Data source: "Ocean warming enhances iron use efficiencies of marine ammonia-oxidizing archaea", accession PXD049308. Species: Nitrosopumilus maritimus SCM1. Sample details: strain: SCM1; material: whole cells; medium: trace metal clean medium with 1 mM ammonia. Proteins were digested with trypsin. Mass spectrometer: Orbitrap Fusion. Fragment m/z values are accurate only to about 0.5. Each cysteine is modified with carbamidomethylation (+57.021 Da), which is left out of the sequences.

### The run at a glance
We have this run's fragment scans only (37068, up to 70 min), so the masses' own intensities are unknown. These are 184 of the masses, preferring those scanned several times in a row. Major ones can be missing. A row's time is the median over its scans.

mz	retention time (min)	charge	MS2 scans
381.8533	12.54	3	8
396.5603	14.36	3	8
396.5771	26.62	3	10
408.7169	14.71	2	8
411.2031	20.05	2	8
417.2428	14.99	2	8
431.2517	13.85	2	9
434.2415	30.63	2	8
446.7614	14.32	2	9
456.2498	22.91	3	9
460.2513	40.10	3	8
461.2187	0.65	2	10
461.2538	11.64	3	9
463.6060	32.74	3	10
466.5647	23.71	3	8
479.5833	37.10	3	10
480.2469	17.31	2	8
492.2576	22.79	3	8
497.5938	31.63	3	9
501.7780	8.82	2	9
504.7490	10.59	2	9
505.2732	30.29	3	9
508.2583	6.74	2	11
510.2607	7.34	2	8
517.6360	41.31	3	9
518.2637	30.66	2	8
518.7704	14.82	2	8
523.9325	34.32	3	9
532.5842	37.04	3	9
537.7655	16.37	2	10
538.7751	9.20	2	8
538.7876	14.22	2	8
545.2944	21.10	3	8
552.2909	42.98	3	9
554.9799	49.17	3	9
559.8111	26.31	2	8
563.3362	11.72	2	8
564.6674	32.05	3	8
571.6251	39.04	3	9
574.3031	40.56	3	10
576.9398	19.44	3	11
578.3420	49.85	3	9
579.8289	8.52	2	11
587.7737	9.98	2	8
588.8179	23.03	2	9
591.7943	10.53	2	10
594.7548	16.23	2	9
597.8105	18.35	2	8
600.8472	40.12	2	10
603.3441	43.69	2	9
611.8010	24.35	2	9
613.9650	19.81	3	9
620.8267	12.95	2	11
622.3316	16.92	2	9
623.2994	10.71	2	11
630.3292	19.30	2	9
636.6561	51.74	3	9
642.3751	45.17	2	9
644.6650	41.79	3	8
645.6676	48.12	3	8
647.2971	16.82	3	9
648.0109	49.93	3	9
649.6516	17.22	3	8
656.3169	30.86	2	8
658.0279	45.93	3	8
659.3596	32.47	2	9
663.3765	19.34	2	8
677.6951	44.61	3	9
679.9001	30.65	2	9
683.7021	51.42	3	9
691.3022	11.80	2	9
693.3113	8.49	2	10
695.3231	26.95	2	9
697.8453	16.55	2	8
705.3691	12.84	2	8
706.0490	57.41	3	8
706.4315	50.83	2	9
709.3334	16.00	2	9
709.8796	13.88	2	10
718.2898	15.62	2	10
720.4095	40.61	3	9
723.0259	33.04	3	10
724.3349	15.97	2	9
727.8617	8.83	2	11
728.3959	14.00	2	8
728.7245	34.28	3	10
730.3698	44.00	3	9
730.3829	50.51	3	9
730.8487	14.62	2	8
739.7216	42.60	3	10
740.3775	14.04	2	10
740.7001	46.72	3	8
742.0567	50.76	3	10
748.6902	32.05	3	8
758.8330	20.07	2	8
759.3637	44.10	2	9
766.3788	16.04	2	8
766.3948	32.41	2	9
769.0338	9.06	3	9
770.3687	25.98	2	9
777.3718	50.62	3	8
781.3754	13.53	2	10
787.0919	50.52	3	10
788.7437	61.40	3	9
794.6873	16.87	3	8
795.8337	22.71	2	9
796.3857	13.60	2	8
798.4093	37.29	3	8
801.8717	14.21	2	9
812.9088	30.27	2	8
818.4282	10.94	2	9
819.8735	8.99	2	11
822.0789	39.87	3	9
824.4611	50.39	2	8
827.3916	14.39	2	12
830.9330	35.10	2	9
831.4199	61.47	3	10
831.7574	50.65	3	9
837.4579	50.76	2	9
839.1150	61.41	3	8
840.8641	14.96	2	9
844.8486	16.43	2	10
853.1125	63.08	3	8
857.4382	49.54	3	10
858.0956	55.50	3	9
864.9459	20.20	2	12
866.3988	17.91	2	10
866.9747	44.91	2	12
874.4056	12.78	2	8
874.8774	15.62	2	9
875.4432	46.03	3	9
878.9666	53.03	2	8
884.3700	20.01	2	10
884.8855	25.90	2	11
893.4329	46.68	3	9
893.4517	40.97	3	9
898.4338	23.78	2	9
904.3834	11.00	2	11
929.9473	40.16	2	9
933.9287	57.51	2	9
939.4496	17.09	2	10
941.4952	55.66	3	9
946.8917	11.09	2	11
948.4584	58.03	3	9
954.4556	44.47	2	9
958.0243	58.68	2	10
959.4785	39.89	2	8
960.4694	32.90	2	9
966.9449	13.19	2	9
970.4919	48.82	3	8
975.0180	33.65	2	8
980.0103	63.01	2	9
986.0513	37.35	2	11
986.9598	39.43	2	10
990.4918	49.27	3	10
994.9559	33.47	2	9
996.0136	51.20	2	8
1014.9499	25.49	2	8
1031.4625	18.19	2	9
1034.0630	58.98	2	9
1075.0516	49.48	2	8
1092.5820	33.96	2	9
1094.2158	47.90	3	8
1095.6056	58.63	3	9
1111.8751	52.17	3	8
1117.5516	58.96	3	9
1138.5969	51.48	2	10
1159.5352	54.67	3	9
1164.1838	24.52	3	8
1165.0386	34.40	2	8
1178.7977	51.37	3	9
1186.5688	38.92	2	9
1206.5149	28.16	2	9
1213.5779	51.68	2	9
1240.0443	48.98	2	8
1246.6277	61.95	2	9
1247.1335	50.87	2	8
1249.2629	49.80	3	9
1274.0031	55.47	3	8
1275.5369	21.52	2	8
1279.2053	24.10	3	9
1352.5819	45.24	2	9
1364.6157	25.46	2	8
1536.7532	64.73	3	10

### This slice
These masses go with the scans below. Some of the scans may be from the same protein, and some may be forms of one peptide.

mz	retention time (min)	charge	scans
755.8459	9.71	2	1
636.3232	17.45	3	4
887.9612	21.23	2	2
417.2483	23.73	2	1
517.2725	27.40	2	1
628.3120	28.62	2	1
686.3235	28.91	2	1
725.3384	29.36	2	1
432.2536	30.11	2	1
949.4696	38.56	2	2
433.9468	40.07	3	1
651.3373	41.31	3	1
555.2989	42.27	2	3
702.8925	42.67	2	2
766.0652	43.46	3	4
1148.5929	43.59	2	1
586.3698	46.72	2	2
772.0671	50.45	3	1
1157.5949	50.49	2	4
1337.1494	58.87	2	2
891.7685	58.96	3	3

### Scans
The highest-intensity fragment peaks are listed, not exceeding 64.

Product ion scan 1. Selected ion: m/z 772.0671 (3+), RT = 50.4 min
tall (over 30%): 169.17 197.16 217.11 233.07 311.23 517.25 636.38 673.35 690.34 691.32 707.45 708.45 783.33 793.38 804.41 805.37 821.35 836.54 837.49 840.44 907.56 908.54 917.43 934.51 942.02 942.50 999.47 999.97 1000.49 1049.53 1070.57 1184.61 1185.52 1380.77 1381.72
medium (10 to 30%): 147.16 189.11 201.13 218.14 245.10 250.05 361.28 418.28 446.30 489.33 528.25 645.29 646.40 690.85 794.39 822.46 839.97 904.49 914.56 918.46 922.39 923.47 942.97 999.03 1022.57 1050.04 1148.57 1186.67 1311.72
Proposed peptide: MLYDNALIPVNYAEAFQITK
Assignment confidence: firm
Ion assignments:
147.16 → y1
217.11 → a2
245.10 → b2
361.28 → y3
489.33 → y4
636.38 → y5
690.85 → y12++
707.45 → y6
708.45 → b6
821.35 → b7
836.54 → y7
837.49 → y7 M+1
904.49 → b16-H2O++
907.56 → y8
908.54 → y8 M+1
934.51 → b8
1070.57 → y9
1184.61 → y10
1380.77 → y12
1381.72 → y12 M+1

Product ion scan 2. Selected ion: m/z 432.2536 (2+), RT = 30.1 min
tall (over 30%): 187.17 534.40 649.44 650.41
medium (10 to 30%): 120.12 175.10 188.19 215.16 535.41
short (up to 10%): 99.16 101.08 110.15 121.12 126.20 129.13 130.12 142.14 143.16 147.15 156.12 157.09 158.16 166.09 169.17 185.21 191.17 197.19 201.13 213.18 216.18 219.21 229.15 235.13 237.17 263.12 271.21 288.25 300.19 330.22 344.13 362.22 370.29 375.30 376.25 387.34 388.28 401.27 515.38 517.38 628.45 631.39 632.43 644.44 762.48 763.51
Proposed peptide: TLDFVLR
Assignment confidence: firm
Ion assignments:
120.12 → imm. F
175.10 → y1
187.17 → a2
215.16 → b2
271.21 → y2-NH3
288.25 → y2
330.22 → b3
370.29 → y3-NH3
387.34 → y3
388.28 → y3 M+1
534.40 → y4
535.41 → y4 M+1
632.43 → y5-NH3
649.44 → y5
650.41 → y5 M+1
762.48 → y6
763.51 → y6 M+1

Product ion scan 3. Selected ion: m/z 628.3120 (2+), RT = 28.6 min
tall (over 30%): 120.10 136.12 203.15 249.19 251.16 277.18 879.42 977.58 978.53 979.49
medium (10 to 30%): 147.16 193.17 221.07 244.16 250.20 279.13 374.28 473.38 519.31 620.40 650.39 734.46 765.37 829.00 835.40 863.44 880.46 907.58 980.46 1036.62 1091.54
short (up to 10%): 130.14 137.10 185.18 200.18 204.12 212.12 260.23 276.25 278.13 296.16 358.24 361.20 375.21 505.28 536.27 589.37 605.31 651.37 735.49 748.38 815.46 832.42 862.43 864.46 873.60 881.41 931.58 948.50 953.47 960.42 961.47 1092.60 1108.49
Proposed peptide: FMNENFVNIK
Assignment confidence: firm
Ion assignments:
130.14 → y1-NH3
147.16 → y1
251.16 → a2
260.23 → y2
279.13 → b2
374.28 → y3
473.38 → y4
505.28 → b4-NH3
620.40 → y5
734.46 → y6
735.49 → y6 M+1
765.37 → b6-H2O
863.44 → y7
960.42 → y8-NH3
977.58 → y8
978.53 → b8-H2O
979.49 → b8-H2O M+1
1091.54 → b9-H2O or y9-NH3
1108.49 → y9

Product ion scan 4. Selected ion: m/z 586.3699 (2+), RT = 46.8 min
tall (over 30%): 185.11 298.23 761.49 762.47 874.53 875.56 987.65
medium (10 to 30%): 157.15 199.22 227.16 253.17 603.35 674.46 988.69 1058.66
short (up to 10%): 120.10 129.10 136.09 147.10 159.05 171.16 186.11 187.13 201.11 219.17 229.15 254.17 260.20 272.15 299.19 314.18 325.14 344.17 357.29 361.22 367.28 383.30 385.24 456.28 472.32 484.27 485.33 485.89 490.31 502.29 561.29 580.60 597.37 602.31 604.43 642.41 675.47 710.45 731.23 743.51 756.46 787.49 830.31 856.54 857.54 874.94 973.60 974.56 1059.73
Proposed peptide: LAILSAIETLK
Assignment confidence: firm
Ion assignments:
129.10 → y1-H2O
147.10 → y1
157.15 → a2
185.11 → b2
260.20 → y2
298.23 → b3
344.17 → y3-NH3
361.22 → y3
383.30 → a4
472.32 → y4-H2O
490.31 → y4
603.35 → y5
604.43 → y5 M+1
674.46 → y6
675.47 → y6 M+1
743.51 → y7-H2O
761.49 → y7
762.47 → y7 M+1
856.54 → y8-H2O
874.53 → y8
987.65 → y9
988.69 → y9 M+1
1058.66 → y10
1059.73 → y10 M+1

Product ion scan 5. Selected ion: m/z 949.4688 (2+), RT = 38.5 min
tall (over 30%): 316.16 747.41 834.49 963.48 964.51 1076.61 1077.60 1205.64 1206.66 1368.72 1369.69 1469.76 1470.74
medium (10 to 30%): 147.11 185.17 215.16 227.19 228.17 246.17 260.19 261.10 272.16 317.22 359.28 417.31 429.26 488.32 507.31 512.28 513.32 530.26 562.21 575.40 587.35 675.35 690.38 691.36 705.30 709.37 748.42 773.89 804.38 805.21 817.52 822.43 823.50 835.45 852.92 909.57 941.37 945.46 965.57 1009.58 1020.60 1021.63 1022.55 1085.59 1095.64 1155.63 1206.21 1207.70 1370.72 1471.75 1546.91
Proposed peptide: SDIITYEIESGDSEVLK
Assignment confidence: firm
Ion assignments:
147.11 → y1
185.17 → b2-H2O
260.19 → y2
316.16 → b3
359.28 → y3
429.26 → b4
488.32 → y4
512.28 → b5-H2O
530.26 → b5
575.40 → y5
675.35 → b6-H2O
690.38 → y6
747.41 → y7
748.42 → y7 M+1
804.38 → b7-H2O
822.43 → b7
823.50 → b7 M+1
834.49 → y8
835.45 → y8 M+1
945.46 → y9-H2O
963.48 → y9
964.51 → y9 M+1
1076.61 → y10
1205.64 → y11
1368.72 → y12
1369.69 → y12 M+1
1469.76 → y13
1470.74 → y13 M+1

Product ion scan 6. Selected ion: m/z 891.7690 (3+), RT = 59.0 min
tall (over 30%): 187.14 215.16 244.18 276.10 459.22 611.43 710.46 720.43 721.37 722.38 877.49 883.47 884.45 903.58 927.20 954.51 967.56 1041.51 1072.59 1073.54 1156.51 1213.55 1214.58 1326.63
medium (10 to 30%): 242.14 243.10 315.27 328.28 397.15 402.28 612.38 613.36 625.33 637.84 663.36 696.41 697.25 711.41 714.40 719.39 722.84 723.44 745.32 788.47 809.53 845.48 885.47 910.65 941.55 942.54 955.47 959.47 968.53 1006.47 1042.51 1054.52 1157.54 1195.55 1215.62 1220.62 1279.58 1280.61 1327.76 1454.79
Proposed peptide: TILDEAAMNLFQLGDSAYGGFGSAPK
Assignment confidence: firm
Ion assignments:
187.14 → a2
215.16 → b2
244.18 → y2
315.27 → y3
328.28 → b3
402.28 → y4
459.22 → y5
625.33 → b6-H2O
663.36 → y7
696.41 → b7-H2O
714.40 → b7
720.43 → y8
721.37 → y8 M+1
845.48 → b8
883.47 → y9
884.45 → y9 M+1
941.55 → b9-H2O
954.51 → y10
955.47 → y10 M+1
959.47 → b9
1006.47 → b19++
1041.51 → y11
1042.51 → y11 M+1
1054.52 → b10-H2O
1072.59 → b10
1156.51 → y12
1157.54 → y12 M+1
1195.55 → y13-H2O
1213.55 → y13
1214.58 → y13 M+1
1326.63 → y14
1327.76 → y14 M+1
1454.79 → y15

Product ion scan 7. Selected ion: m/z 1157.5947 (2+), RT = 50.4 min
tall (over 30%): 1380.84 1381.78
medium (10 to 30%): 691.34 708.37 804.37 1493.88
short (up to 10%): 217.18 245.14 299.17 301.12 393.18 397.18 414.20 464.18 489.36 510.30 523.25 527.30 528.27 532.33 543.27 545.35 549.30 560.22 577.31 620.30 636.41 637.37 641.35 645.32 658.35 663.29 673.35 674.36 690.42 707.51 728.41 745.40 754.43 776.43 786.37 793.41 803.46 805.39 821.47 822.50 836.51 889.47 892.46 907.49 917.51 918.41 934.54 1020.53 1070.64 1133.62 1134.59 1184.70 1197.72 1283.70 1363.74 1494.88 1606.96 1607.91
Same neutral mass as scan 1, at another charge and at about the same time. The peaks in common include that scan's y4, y5, y6, y7, y8, y9, y10 and y12.
Proposed peptide: MLYDNALIPVNYAEAFQITK
Assignment confidence: firm
Ion assignments:
217.18 → a2
245.14 → b2
489.36 → y4
523.25 → b4
620.30 → b5-NH3
636.41 → y5
637.37 → b5
691.34 → b6-NH3
707.51 → y6
708.37 → b6
793.41 → a7
803.46 → b7-H2O
804.37 → b7-NH3 or y14++
821.47 → b7
822.50 → b7 M+1
836.51 → y7
889.47 → y8-H2O
907.49 → y8
917.51 → b8-NH3
918.41 → b8-NH3 M+1
934.54 → b8
1070.64 → y9
1184.70 → y10
1283.70 → y11
1363.74 → y12-NH3
1380.84 → y12
1381.78 → y12 M+1
1493.88 → y13
1494.88 → y13 M+1
1606.96 → y14

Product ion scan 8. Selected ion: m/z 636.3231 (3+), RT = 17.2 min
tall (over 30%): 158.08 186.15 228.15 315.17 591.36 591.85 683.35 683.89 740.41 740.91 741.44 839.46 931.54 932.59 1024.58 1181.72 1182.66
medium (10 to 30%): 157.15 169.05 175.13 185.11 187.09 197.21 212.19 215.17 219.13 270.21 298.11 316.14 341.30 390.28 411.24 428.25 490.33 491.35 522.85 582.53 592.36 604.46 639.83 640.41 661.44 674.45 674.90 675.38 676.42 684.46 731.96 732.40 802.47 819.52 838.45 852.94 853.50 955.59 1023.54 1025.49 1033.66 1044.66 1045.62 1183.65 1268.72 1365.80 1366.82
Proposed peptide: NAEINPSPETLHTIQDK
Assignment confidence: firm
Ion assignments:
158.08 → a2
169.05 → b2-NH3
186.15 → b2
298.11 → b3-NH3
315.17 → b3
390.28 → y3
411.24 → b4-NH3
428.25 → b4
582.53 → y10-H2O++
591.36 → y10++
604.46 → y5
674.45 → y12-H2O++
683.35 → y12++
740.41 → y13++
741.44 → y6
955.59 → y8
1181.72 → y10
1182.66 → y10 M+1
1268.72 → y11
1365.80 → y12

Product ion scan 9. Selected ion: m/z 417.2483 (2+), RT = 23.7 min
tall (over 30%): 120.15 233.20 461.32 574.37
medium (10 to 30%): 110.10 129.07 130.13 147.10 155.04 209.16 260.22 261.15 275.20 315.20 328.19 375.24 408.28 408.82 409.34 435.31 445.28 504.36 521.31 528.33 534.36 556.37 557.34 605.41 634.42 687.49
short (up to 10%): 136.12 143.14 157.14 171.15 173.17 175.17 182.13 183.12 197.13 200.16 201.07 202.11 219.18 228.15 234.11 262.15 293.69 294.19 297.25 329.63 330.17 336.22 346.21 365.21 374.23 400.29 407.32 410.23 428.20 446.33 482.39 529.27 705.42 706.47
Proposed peptide: QALNFLK
Assignment confidence: firm
Ion assignments:
120.15 → imm. F
147.10 → y1
182.13 → b2-H2O
183.12 → b2-NH3
200.16 → b2
260.22 → y2
407.32 → y3
408.28 → parent-H2O++
521.31 → y4
556.37 → b5-H2O
574.37 → b5
634.42 → y5
687.49 → b6 or y6-H2O
705.42 → y6

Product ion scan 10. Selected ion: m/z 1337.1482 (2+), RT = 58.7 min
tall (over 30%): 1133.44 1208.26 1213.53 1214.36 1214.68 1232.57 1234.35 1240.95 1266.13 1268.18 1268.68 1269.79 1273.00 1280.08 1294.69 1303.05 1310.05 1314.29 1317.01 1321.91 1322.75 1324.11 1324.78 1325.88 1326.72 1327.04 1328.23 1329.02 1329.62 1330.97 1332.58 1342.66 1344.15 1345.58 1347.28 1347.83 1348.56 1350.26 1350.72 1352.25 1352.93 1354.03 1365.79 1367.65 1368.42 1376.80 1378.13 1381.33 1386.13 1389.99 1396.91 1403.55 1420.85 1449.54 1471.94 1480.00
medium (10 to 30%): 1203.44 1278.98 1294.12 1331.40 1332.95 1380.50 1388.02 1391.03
Proposed peptide: TILDEAAMNLFQLGDSAYGGFGSAPK
Assignment confidence: tentative
Ion assignments:
1213.53 → y13
1214.36 → y13 M+1
1326.72 → y14
1347.83 → b12

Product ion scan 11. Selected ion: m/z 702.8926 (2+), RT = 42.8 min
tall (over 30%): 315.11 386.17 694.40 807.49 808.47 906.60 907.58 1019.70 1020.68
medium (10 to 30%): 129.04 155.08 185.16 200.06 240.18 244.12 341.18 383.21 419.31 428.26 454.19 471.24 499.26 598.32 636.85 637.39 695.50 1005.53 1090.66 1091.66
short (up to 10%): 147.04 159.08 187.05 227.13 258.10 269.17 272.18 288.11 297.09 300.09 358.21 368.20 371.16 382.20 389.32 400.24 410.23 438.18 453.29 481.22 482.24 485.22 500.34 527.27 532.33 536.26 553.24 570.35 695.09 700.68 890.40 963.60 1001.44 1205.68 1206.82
Proposed peptide: AGADALVIGTFLEK
Assignment confidence: firm
Ion assignments:
129.04 → b2
147.04 → y1
200.06 → b3
258.10 → y2-H2O
297.09 → b4-H2O
315.11 → b4
358.21 → a5
368.20 → b5-H2O
371.16 → y3-H2O
386.17 → b5
389.32 → y3
471.24 → a6
481.22 → b6-H2O
482.24 → b6-NH3
499.26 → b6
500.34 → b6 M+1
536.26 → y4
570.35 → a7
598.32 → b7
637.39 → y5
807.49 → y7
808.47 → y7 M+1
906.60 → y8
907.58 → y8 M+1
1019.70 → y9
1020.68 → y9 M+1
1090.66 → y10
1091.66 → y10 M+1
1205.68 → y11

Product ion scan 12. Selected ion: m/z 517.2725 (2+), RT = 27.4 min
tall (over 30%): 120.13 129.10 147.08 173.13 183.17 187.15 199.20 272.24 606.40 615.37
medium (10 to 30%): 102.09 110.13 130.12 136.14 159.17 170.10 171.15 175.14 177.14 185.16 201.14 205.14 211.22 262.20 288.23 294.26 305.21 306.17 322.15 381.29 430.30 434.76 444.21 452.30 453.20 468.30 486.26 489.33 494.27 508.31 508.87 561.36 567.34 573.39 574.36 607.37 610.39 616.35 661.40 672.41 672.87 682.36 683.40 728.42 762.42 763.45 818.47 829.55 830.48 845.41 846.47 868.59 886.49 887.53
Proposed peptide: FGTLYGTFK
Assignment confidence: firm
Ion assignments:
129.10 → y1-H2O
136.14 → imm. Y
147.08 → y1
177.14 → a2
187.15 → b2-H2O
205.14 → b2
288.23 → b3-H2O
294.26 → y2
306.17 → b3
452.30 → y4
508.31 → parent-H2O++
615.37 → y5
616.35 → y5 M+1
728.42 → y6
829.55 → y7
830.48 → y7 M+1
886.49 → y8

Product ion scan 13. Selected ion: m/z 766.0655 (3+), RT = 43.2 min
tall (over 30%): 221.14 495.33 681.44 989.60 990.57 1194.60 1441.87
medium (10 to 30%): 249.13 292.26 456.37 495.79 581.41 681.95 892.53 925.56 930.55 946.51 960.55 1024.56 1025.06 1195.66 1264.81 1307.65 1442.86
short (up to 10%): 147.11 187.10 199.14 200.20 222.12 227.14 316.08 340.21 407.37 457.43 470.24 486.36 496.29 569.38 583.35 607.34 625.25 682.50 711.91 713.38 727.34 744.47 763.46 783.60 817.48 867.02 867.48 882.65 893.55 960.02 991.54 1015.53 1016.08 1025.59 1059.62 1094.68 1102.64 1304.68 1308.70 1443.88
Proposed peptide: TFEGEYKPLEIPEENLFLK
Assignment confidence: firm
Ion assignments:
147.11 → y1
221.14 → a2
249.13 → b2
407.37 → y3
495.33 → y8++
607.34 → y10-H2O++
727.34 → b6
763.46 → y6
867.02 → y14++
892.53 → y7
893.55 → y7 M+1
960.02 → y16++
989.60 → y8
990.57 → y8 M+1
1015.53 → y17-H2O++
1024.56 → y17++
1102.64 → y9
1194.60 → b10
1195.66 → b10 M+1
1307.65 → b11
1308.70 → b11 M+1
1441.87 → y12
1442.86 → y12 M+1

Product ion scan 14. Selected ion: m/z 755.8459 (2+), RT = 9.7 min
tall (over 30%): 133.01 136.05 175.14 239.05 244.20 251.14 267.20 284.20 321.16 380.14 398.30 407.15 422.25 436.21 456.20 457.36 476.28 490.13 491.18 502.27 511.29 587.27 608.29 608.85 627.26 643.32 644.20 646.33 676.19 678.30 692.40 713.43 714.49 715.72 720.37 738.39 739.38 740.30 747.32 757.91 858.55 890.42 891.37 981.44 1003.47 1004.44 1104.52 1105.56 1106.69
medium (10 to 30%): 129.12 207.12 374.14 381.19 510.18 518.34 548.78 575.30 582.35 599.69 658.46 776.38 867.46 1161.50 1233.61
Proposed peptide: YDQTIDEAGHYAK
Assignment confidence: firm
Ion assignments:
129.12 → y1-H2O
251.14 → a2
407.15 → b3
490.13 → b4-H2O
502.27 → y9++
518.34 → y4
575.30 → y5
646.33 → y6
890.42 → y8
1003.47 → y9
1104.52 → y10

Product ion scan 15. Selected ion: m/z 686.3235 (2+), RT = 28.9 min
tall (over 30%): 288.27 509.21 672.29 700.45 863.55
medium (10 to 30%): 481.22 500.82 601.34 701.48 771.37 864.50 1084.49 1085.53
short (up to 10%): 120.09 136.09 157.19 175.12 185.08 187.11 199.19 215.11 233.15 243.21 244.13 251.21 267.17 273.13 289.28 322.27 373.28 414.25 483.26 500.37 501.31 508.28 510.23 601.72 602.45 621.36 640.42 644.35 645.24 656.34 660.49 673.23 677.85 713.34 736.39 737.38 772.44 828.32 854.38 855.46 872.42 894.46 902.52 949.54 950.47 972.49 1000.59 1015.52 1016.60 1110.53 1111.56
Proposed peptide: MYQNVDIADFR
Assignment confidence: good
Ion assignments:
120.09 → imm. F
136.09 → imm. Y
157.19 → y1-H2O
175.12 → y1
267.17 → a2
322.27 → y2
508.28 → y4
509.21 → a4
621.36 → y5
736.39 → y6
737.38 → y6 M+1
949.54 → y8
950.47 → y8 M+1

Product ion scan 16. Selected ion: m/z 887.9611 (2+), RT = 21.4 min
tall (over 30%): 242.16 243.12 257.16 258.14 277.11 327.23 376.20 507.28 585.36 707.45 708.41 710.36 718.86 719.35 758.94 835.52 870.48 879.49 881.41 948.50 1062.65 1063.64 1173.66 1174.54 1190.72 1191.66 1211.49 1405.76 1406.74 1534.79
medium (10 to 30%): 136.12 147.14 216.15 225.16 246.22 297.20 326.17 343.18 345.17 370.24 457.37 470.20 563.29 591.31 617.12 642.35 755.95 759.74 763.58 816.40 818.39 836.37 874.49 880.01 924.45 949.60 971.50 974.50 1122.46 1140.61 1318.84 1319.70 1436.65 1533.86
Proposed peptide: LQQSQQNLQSIMTQK
Assignment confidence: firm
Ion assignments:
147.14 → y1
225.16 → b2-NH3
242.16 → b2
257.16 → y2-H2O
370.24 → b3
376.20 → y3
457.37 → b4
507.28 → y4
585.36 → b5
707.45 → y6
708.41 → y6 M+1
818.39 → y7-NH3
835.52 → y7
836.37 → y7 M+1
948.50 → y8
949.60 → y8 M+1
1062.65 → y9
1190.72 → y10
1191.66 → y10 M+1
1318.84 → y11
1405.76 → y12
1533.86 → y13

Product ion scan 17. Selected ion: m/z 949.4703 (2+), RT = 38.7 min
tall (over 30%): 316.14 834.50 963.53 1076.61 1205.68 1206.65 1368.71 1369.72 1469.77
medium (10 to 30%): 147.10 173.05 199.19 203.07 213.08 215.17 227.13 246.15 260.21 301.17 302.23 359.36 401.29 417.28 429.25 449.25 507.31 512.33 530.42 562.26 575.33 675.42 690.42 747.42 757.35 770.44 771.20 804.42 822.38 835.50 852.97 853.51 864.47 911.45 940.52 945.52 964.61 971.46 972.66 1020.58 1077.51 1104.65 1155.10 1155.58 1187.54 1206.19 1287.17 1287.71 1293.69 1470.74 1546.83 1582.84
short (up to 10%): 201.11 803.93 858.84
Same precursor as scan 5 and at about the same time. Recurring here: that scan's y6, y7, y8, y9, y10, y11, y12 and y13.
Proposed peptide: SDIITYEIESGDSEVLK
Assignment confidence: firm
Ion assignments:
147.10 → y1
203.07 → b2
260.21 → y2
316.14 → b3
359.36 → y3
401.29 → a4
429.25 → b4
512.33 → b5-H2O
530.42 → b5
575.33 → y5
675.42 → b6-H2O
690.42 → y6
747.42 → y7
804.42 → b7-H2O
822.38 → b7
834.50 → y8
835.50 → y8 M+1
940.52 → parent-H2O++
945.52 → y9-H2O
963.53 → y9
964.61 → y9 M+1
1076.61 → y10
1077.51 → y10 M+1
1205.68 → y11
1368.71 → y12
1369.72 → y12 M+1
1469.77 → y13
1470.74 → y13 M+1
1582.84 → y14

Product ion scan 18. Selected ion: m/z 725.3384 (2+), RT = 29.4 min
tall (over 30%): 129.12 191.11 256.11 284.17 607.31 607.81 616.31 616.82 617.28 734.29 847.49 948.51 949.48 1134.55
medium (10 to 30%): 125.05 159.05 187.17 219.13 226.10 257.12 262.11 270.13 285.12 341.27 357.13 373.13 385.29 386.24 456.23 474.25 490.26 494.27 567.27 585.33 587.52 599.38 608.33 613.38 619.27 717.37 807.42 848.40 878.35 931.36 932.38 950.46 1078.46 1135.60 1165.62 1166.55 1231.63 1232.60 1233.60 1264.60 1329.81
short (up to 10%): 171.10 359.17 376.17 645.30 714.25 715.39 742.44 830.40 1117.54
Proposed peptide: FAPWTLDENNKD
Assignment confidence: firm
Ion assignments:
159.05 → imm. W
191.11 → a2
219.13 → b2
262.11 → y2
359.17 → y3-NH3
376.17 → y3
474.25 → a4
490.26 → y4
585.33 → b5-H2O
616.31 → y10++
619.27 → y5
734.29 → y6
830.40 → y7-NH3
847.49 → y7
848.40 → y7 M+1
948.51 → y8
949.48 → y8 M+1
1117.54 → y9-NH3
1134.55 → y9
1135.60 → y9 M+1
1231.63 → y10
1232.60 → y10 M+1

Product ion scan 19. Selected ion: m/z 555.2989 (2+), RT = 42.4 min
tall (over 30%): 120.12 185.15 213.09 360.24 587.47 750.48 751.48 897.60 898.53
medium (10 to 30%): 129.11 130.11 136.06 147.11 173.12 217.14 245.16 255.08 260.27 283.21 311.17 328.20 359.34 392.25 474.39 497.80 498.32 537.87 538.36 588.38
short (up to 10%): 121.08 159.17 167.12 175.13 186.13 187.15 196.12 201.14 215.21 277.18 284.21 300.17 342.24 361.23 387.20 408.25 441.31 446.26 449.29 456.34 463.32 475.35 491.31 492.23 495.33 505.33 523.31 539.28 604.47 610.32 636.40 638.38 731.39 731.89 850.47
Proposed peptide: DPFYLDVLK
Assignment confidence: firm
Ion assignments:
120.12 → imm. F
129.11 → y1-H2O
136.06 → imm. Y
147.11 → y1
185.15 → a2
213.09 → b2
260.27 → y2
342.24 → b3-H2O
359.34 → y3
360.24 → b3
361.23 → b3 M+1
449.29 → y7++
456.34 → y4-H2O
474.39 → y4
475.35 → y4 M+1
495.33 → a4
497.80 → y8++
505.33 → b4-H2O
523.31 → b4
587.47 → y5
588.38 → y5 M+1
636.40 → b5
750.48 → y6
850.47 → b7
897.60 → y7
898.53 → y7 M+1

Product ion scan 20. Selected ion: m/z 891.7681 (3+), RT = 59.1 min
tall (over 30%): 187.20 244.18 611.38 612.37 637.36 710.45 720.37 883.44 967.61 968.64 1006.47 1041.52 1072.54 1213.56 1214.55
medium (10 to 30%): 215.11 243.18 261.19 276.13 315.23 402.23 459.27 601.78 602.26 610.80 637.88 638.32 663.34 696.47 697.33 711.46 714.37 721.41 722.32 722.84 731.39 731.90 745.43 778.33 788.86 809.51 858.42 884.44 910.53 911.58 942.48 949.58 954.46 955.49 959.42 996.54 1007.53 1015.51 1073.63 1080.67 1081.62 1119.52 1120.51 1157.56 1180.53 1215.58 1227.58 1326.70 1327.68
Same precursor as scan 6 and at about the same time. Shared peaks include that scan's y5, y7, y8, y9, y10, y11, y13 and y14.
Proposed peptide: TILDEAAMNLFQLGDSAYGGFGSAPK
Assignment confidence: firm
Ion assignments:
187.20 → a2
215.11 → b2
244.18 → y2
315.23 → y3
402.23 → y4
459.27 → y5
663.34 → y7
714.37 → b7
720.37 → y8
721.41 → y8 M+1
858.42 → y17++
883.44 → y9
884.44 → y9 M+1
942.48 → b9-NH3
954.46 → y10
955.49 → y10 M+1
959.42 → b9
1006.47 → b19++
1041.52 → y11
1072.54 → b10
1073.63 → b10 M+1
1180.53 → b23++
1213.56 → y13
1214.55 → y13 M+1
1326.70 → y14
1327.68 → y14 M+1

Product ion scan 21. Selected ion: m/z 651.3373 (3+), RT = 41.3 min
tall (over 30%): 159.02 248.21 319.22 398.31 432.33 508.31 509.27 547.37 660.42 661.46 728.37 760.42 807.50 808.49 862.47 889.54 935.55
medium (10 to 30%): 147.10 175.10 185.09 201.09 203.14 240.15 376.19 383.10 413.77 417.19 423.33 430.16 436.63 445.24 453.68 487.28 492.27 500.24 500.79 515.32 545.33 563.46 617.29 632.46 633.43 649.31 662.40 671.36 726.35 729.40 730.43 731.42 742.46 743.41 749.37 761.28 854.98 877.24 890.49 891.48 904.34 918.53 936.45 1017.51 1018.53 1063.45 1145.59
Proposed peptide: LFHFSQEQQFLDIATK
Assignment confidence: firm
Ion assignments:
147.10 → y1
248.21 → y2
319.22 → y3
398.31 → b3
432.33 → y4
445.24 → b7++
500.24 → b8-H2O++
545.33 → b4
547.37 → y5
632.46 → b5
660.42 → y6
661.46 → y6 M+1
742.46 → b6-H2O
760.42 → b6
807.50 → y7
808.49 → y7 M+1
889.54 → b7
890.49 → b7 M+1
918.53 → y8-NH3
935.55 → y8
936.45 → y8 M+1
1017.51 → b8
1018.53 → b8 M+1
1145.59 → b9

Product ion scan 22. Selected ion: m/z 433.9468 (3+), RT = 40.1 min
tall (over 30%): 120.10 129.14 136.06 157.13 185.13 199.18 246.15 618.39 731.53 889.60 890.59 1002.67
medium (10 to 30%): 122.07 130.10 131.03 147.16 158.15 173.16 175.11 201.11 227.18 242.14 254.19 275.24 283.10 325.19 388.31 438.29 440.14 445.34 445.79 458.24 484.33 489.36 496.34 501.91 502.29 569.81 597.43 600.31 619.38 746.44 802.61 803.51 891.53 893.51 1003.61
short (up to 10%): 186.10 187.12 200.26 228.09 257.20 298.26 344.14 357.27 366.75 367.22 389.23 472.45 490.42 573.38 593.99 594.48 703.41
Compared with scan 4, this peptide measures about 128.09 Da heavier. Shared peaks include scan 4's b2, b3 and y1. Moved by the same mass: scan 4's y2 to 388.31 (y3 here), y3 to 489.36 (y4 here), y4 to 618.39 (y5 here), y5 to 731.53 (y6 here), y6 to 802.61 (y7 here).
Proposed peptide: LAILSAIETLKK
Assignment confidence: firm
Ion assignments:
129.14 → y1-H2O
147.16 → y1
157.13 → a2
185.13 → b2
257.20 → y2-H2O
275.24 → y2
298.26 → b3
388.31 → y3
445.34 → y8++
472.45 → y4-NH3
489.36 → y4
501.91 → y9++
593.99 → y11++
618.39 → y5
619.38 → y5 M+1
731.53 → y6
802.61 → y7
803.51 → y7 M+1
889.60 → y8
890.59 → y8 M+1
1002.67 → y9
1003.61 → y9 M+1

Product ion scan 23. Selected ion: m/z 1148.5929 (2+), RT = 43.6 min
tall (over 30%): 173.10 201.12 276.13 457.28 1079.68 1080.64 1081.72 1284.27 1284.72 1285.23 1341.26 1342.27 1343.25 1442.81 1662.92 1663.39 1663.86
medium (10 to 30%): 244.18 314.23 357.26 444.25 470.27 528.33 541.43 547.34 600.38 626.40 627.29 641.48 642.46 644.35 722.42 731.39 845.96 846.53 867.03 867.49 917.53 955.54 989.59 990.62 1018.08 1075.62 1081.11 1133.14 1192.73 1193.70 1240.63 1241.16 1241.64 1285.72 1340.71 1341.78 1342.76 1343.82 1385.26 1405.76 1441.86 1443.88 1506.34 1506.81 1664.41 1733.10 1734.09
Same neutral mass as scan 13, in a different charge state and at about the same time. Shared peaks include that scan's y8, y12 and y14++.
Proposed peptide: TFEGEYKPLEIPEENLFLK
Assignment confidence: good
Ion assignments:
867.03 → y14++
989.59 → y8
1075.62 → b18++
1441.86 → y12
1662.92 → b14
1733.10 → y14
1734.09 → y14 M+1

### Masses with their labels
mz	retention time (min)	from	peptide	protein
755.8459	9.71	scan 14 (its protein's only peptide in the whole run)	YDQTIDEAGHYAK	Sulfatase (A9A3D0) (rests on one peptide)
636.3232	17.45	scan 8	NAEINPSPETLHTIQDK	purK
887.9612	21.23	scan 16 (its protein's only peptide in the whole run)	LQQSQQNLQSIMTQK	pfdB (rests on one peptide)
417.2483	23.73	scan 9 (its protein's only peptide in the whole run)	QALNFLK	Exosome protein (A9A4V5) (rests on one peptide)
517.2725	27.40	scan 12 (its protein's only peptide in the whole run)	FGTLYGTFK	Methyltransferase type 11 (A9A2H2) (rests on one peptide)
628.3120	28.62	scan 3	FMNENFVNIK	Spermatogenesis-associated protein 20-like TRX domain-containing protein (A9A5T2)
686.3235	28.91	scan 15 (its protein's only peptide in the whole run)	MYQNVDIADFR	NADH-ubiquinone oxidoreductase chain 4L (A9A351) (rests on one peptide)
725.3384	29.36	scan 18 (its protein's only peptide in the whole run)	FAPWTLDENNKD	SNARE associated Golgi protein (A9A4H6) (rests on one peptide)
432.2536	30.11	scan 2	TLDFVLR	Spermatogenesis-associated protein 20-like TRX domain-containing protein (A9A5T2)
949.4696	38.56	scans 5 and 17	SDIITYEIESGDSEVLK	purK
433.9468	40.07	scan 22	LAILSAIETLKK	nadX
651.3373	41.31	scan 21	LFHFSQEQQFLDIATK	Spermatogenesis-associated protein 20-like TRX domain-containing protein (A9A5T2)
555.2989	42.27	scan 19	DPFYLDVLK	Spermatogenesis-associated protein 20-like TRX domain-containing protein (A9A5T2)
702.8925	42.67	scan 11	AGADALVIGTFLEK	Nmar_1795
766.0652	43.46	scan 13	TFEGEYKPLEIPEENLFLK	purK
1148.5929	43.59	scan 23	TFEGEYKPLEIPEENLFLK	purK
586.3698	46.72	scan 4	LAILSAIETLK	nadX
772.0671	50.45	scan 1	MLYDNALIPVNYAEAFQITK	Spermatogenesis-associated protein 20-like TRX domain-containing protein (A9A5T2)
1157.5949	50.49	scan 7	MLYDNALIPVNYAEAFQITK	Spermatogenesis-associated protein 20-like TRX domain-containing protein (A9A5T2)
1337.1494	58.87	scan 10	TILDEAAMNLFQLGDSAYGGFGSAPK (uncertain)	Spermatogenesis-associated protein 20-like TRX domain-containing protein (A9A5T2), if the peptide is right
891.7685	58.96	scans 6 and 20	TILDEAAMNLFQLGDSAYGGFGSAPK	Spermatogenesis-associated protein 20-like TRX domain-containing protein (A9A5T2)

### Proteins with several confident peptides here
- Scans 1, 2, 3, 6, 7, 19, 20 and 21: 6 peptides of Spermatogenesis-associated protein 20-like TRX domain-containing protein (Nmar_1191, A9A5T2). These scans cover residues 70-79, 179-204, 267-295, 297-303 and 552-567 of its 675 residues. Scan 10 may belong here too.
- Scans 4 and 22: 2 peptides of L-aspartate dehydrogenase (nadX, A9A1F7). These scans cover residues 251-262 of its 272 residues.
- Scans 5, 8, 13, 17 and 23: 3 peptides of N5-carboxyaminoimidazole ribonucleotide synthase (purK, A9A5N1). These scans cover residues 67-83, 88-104 and 317-335 of its 380 residues.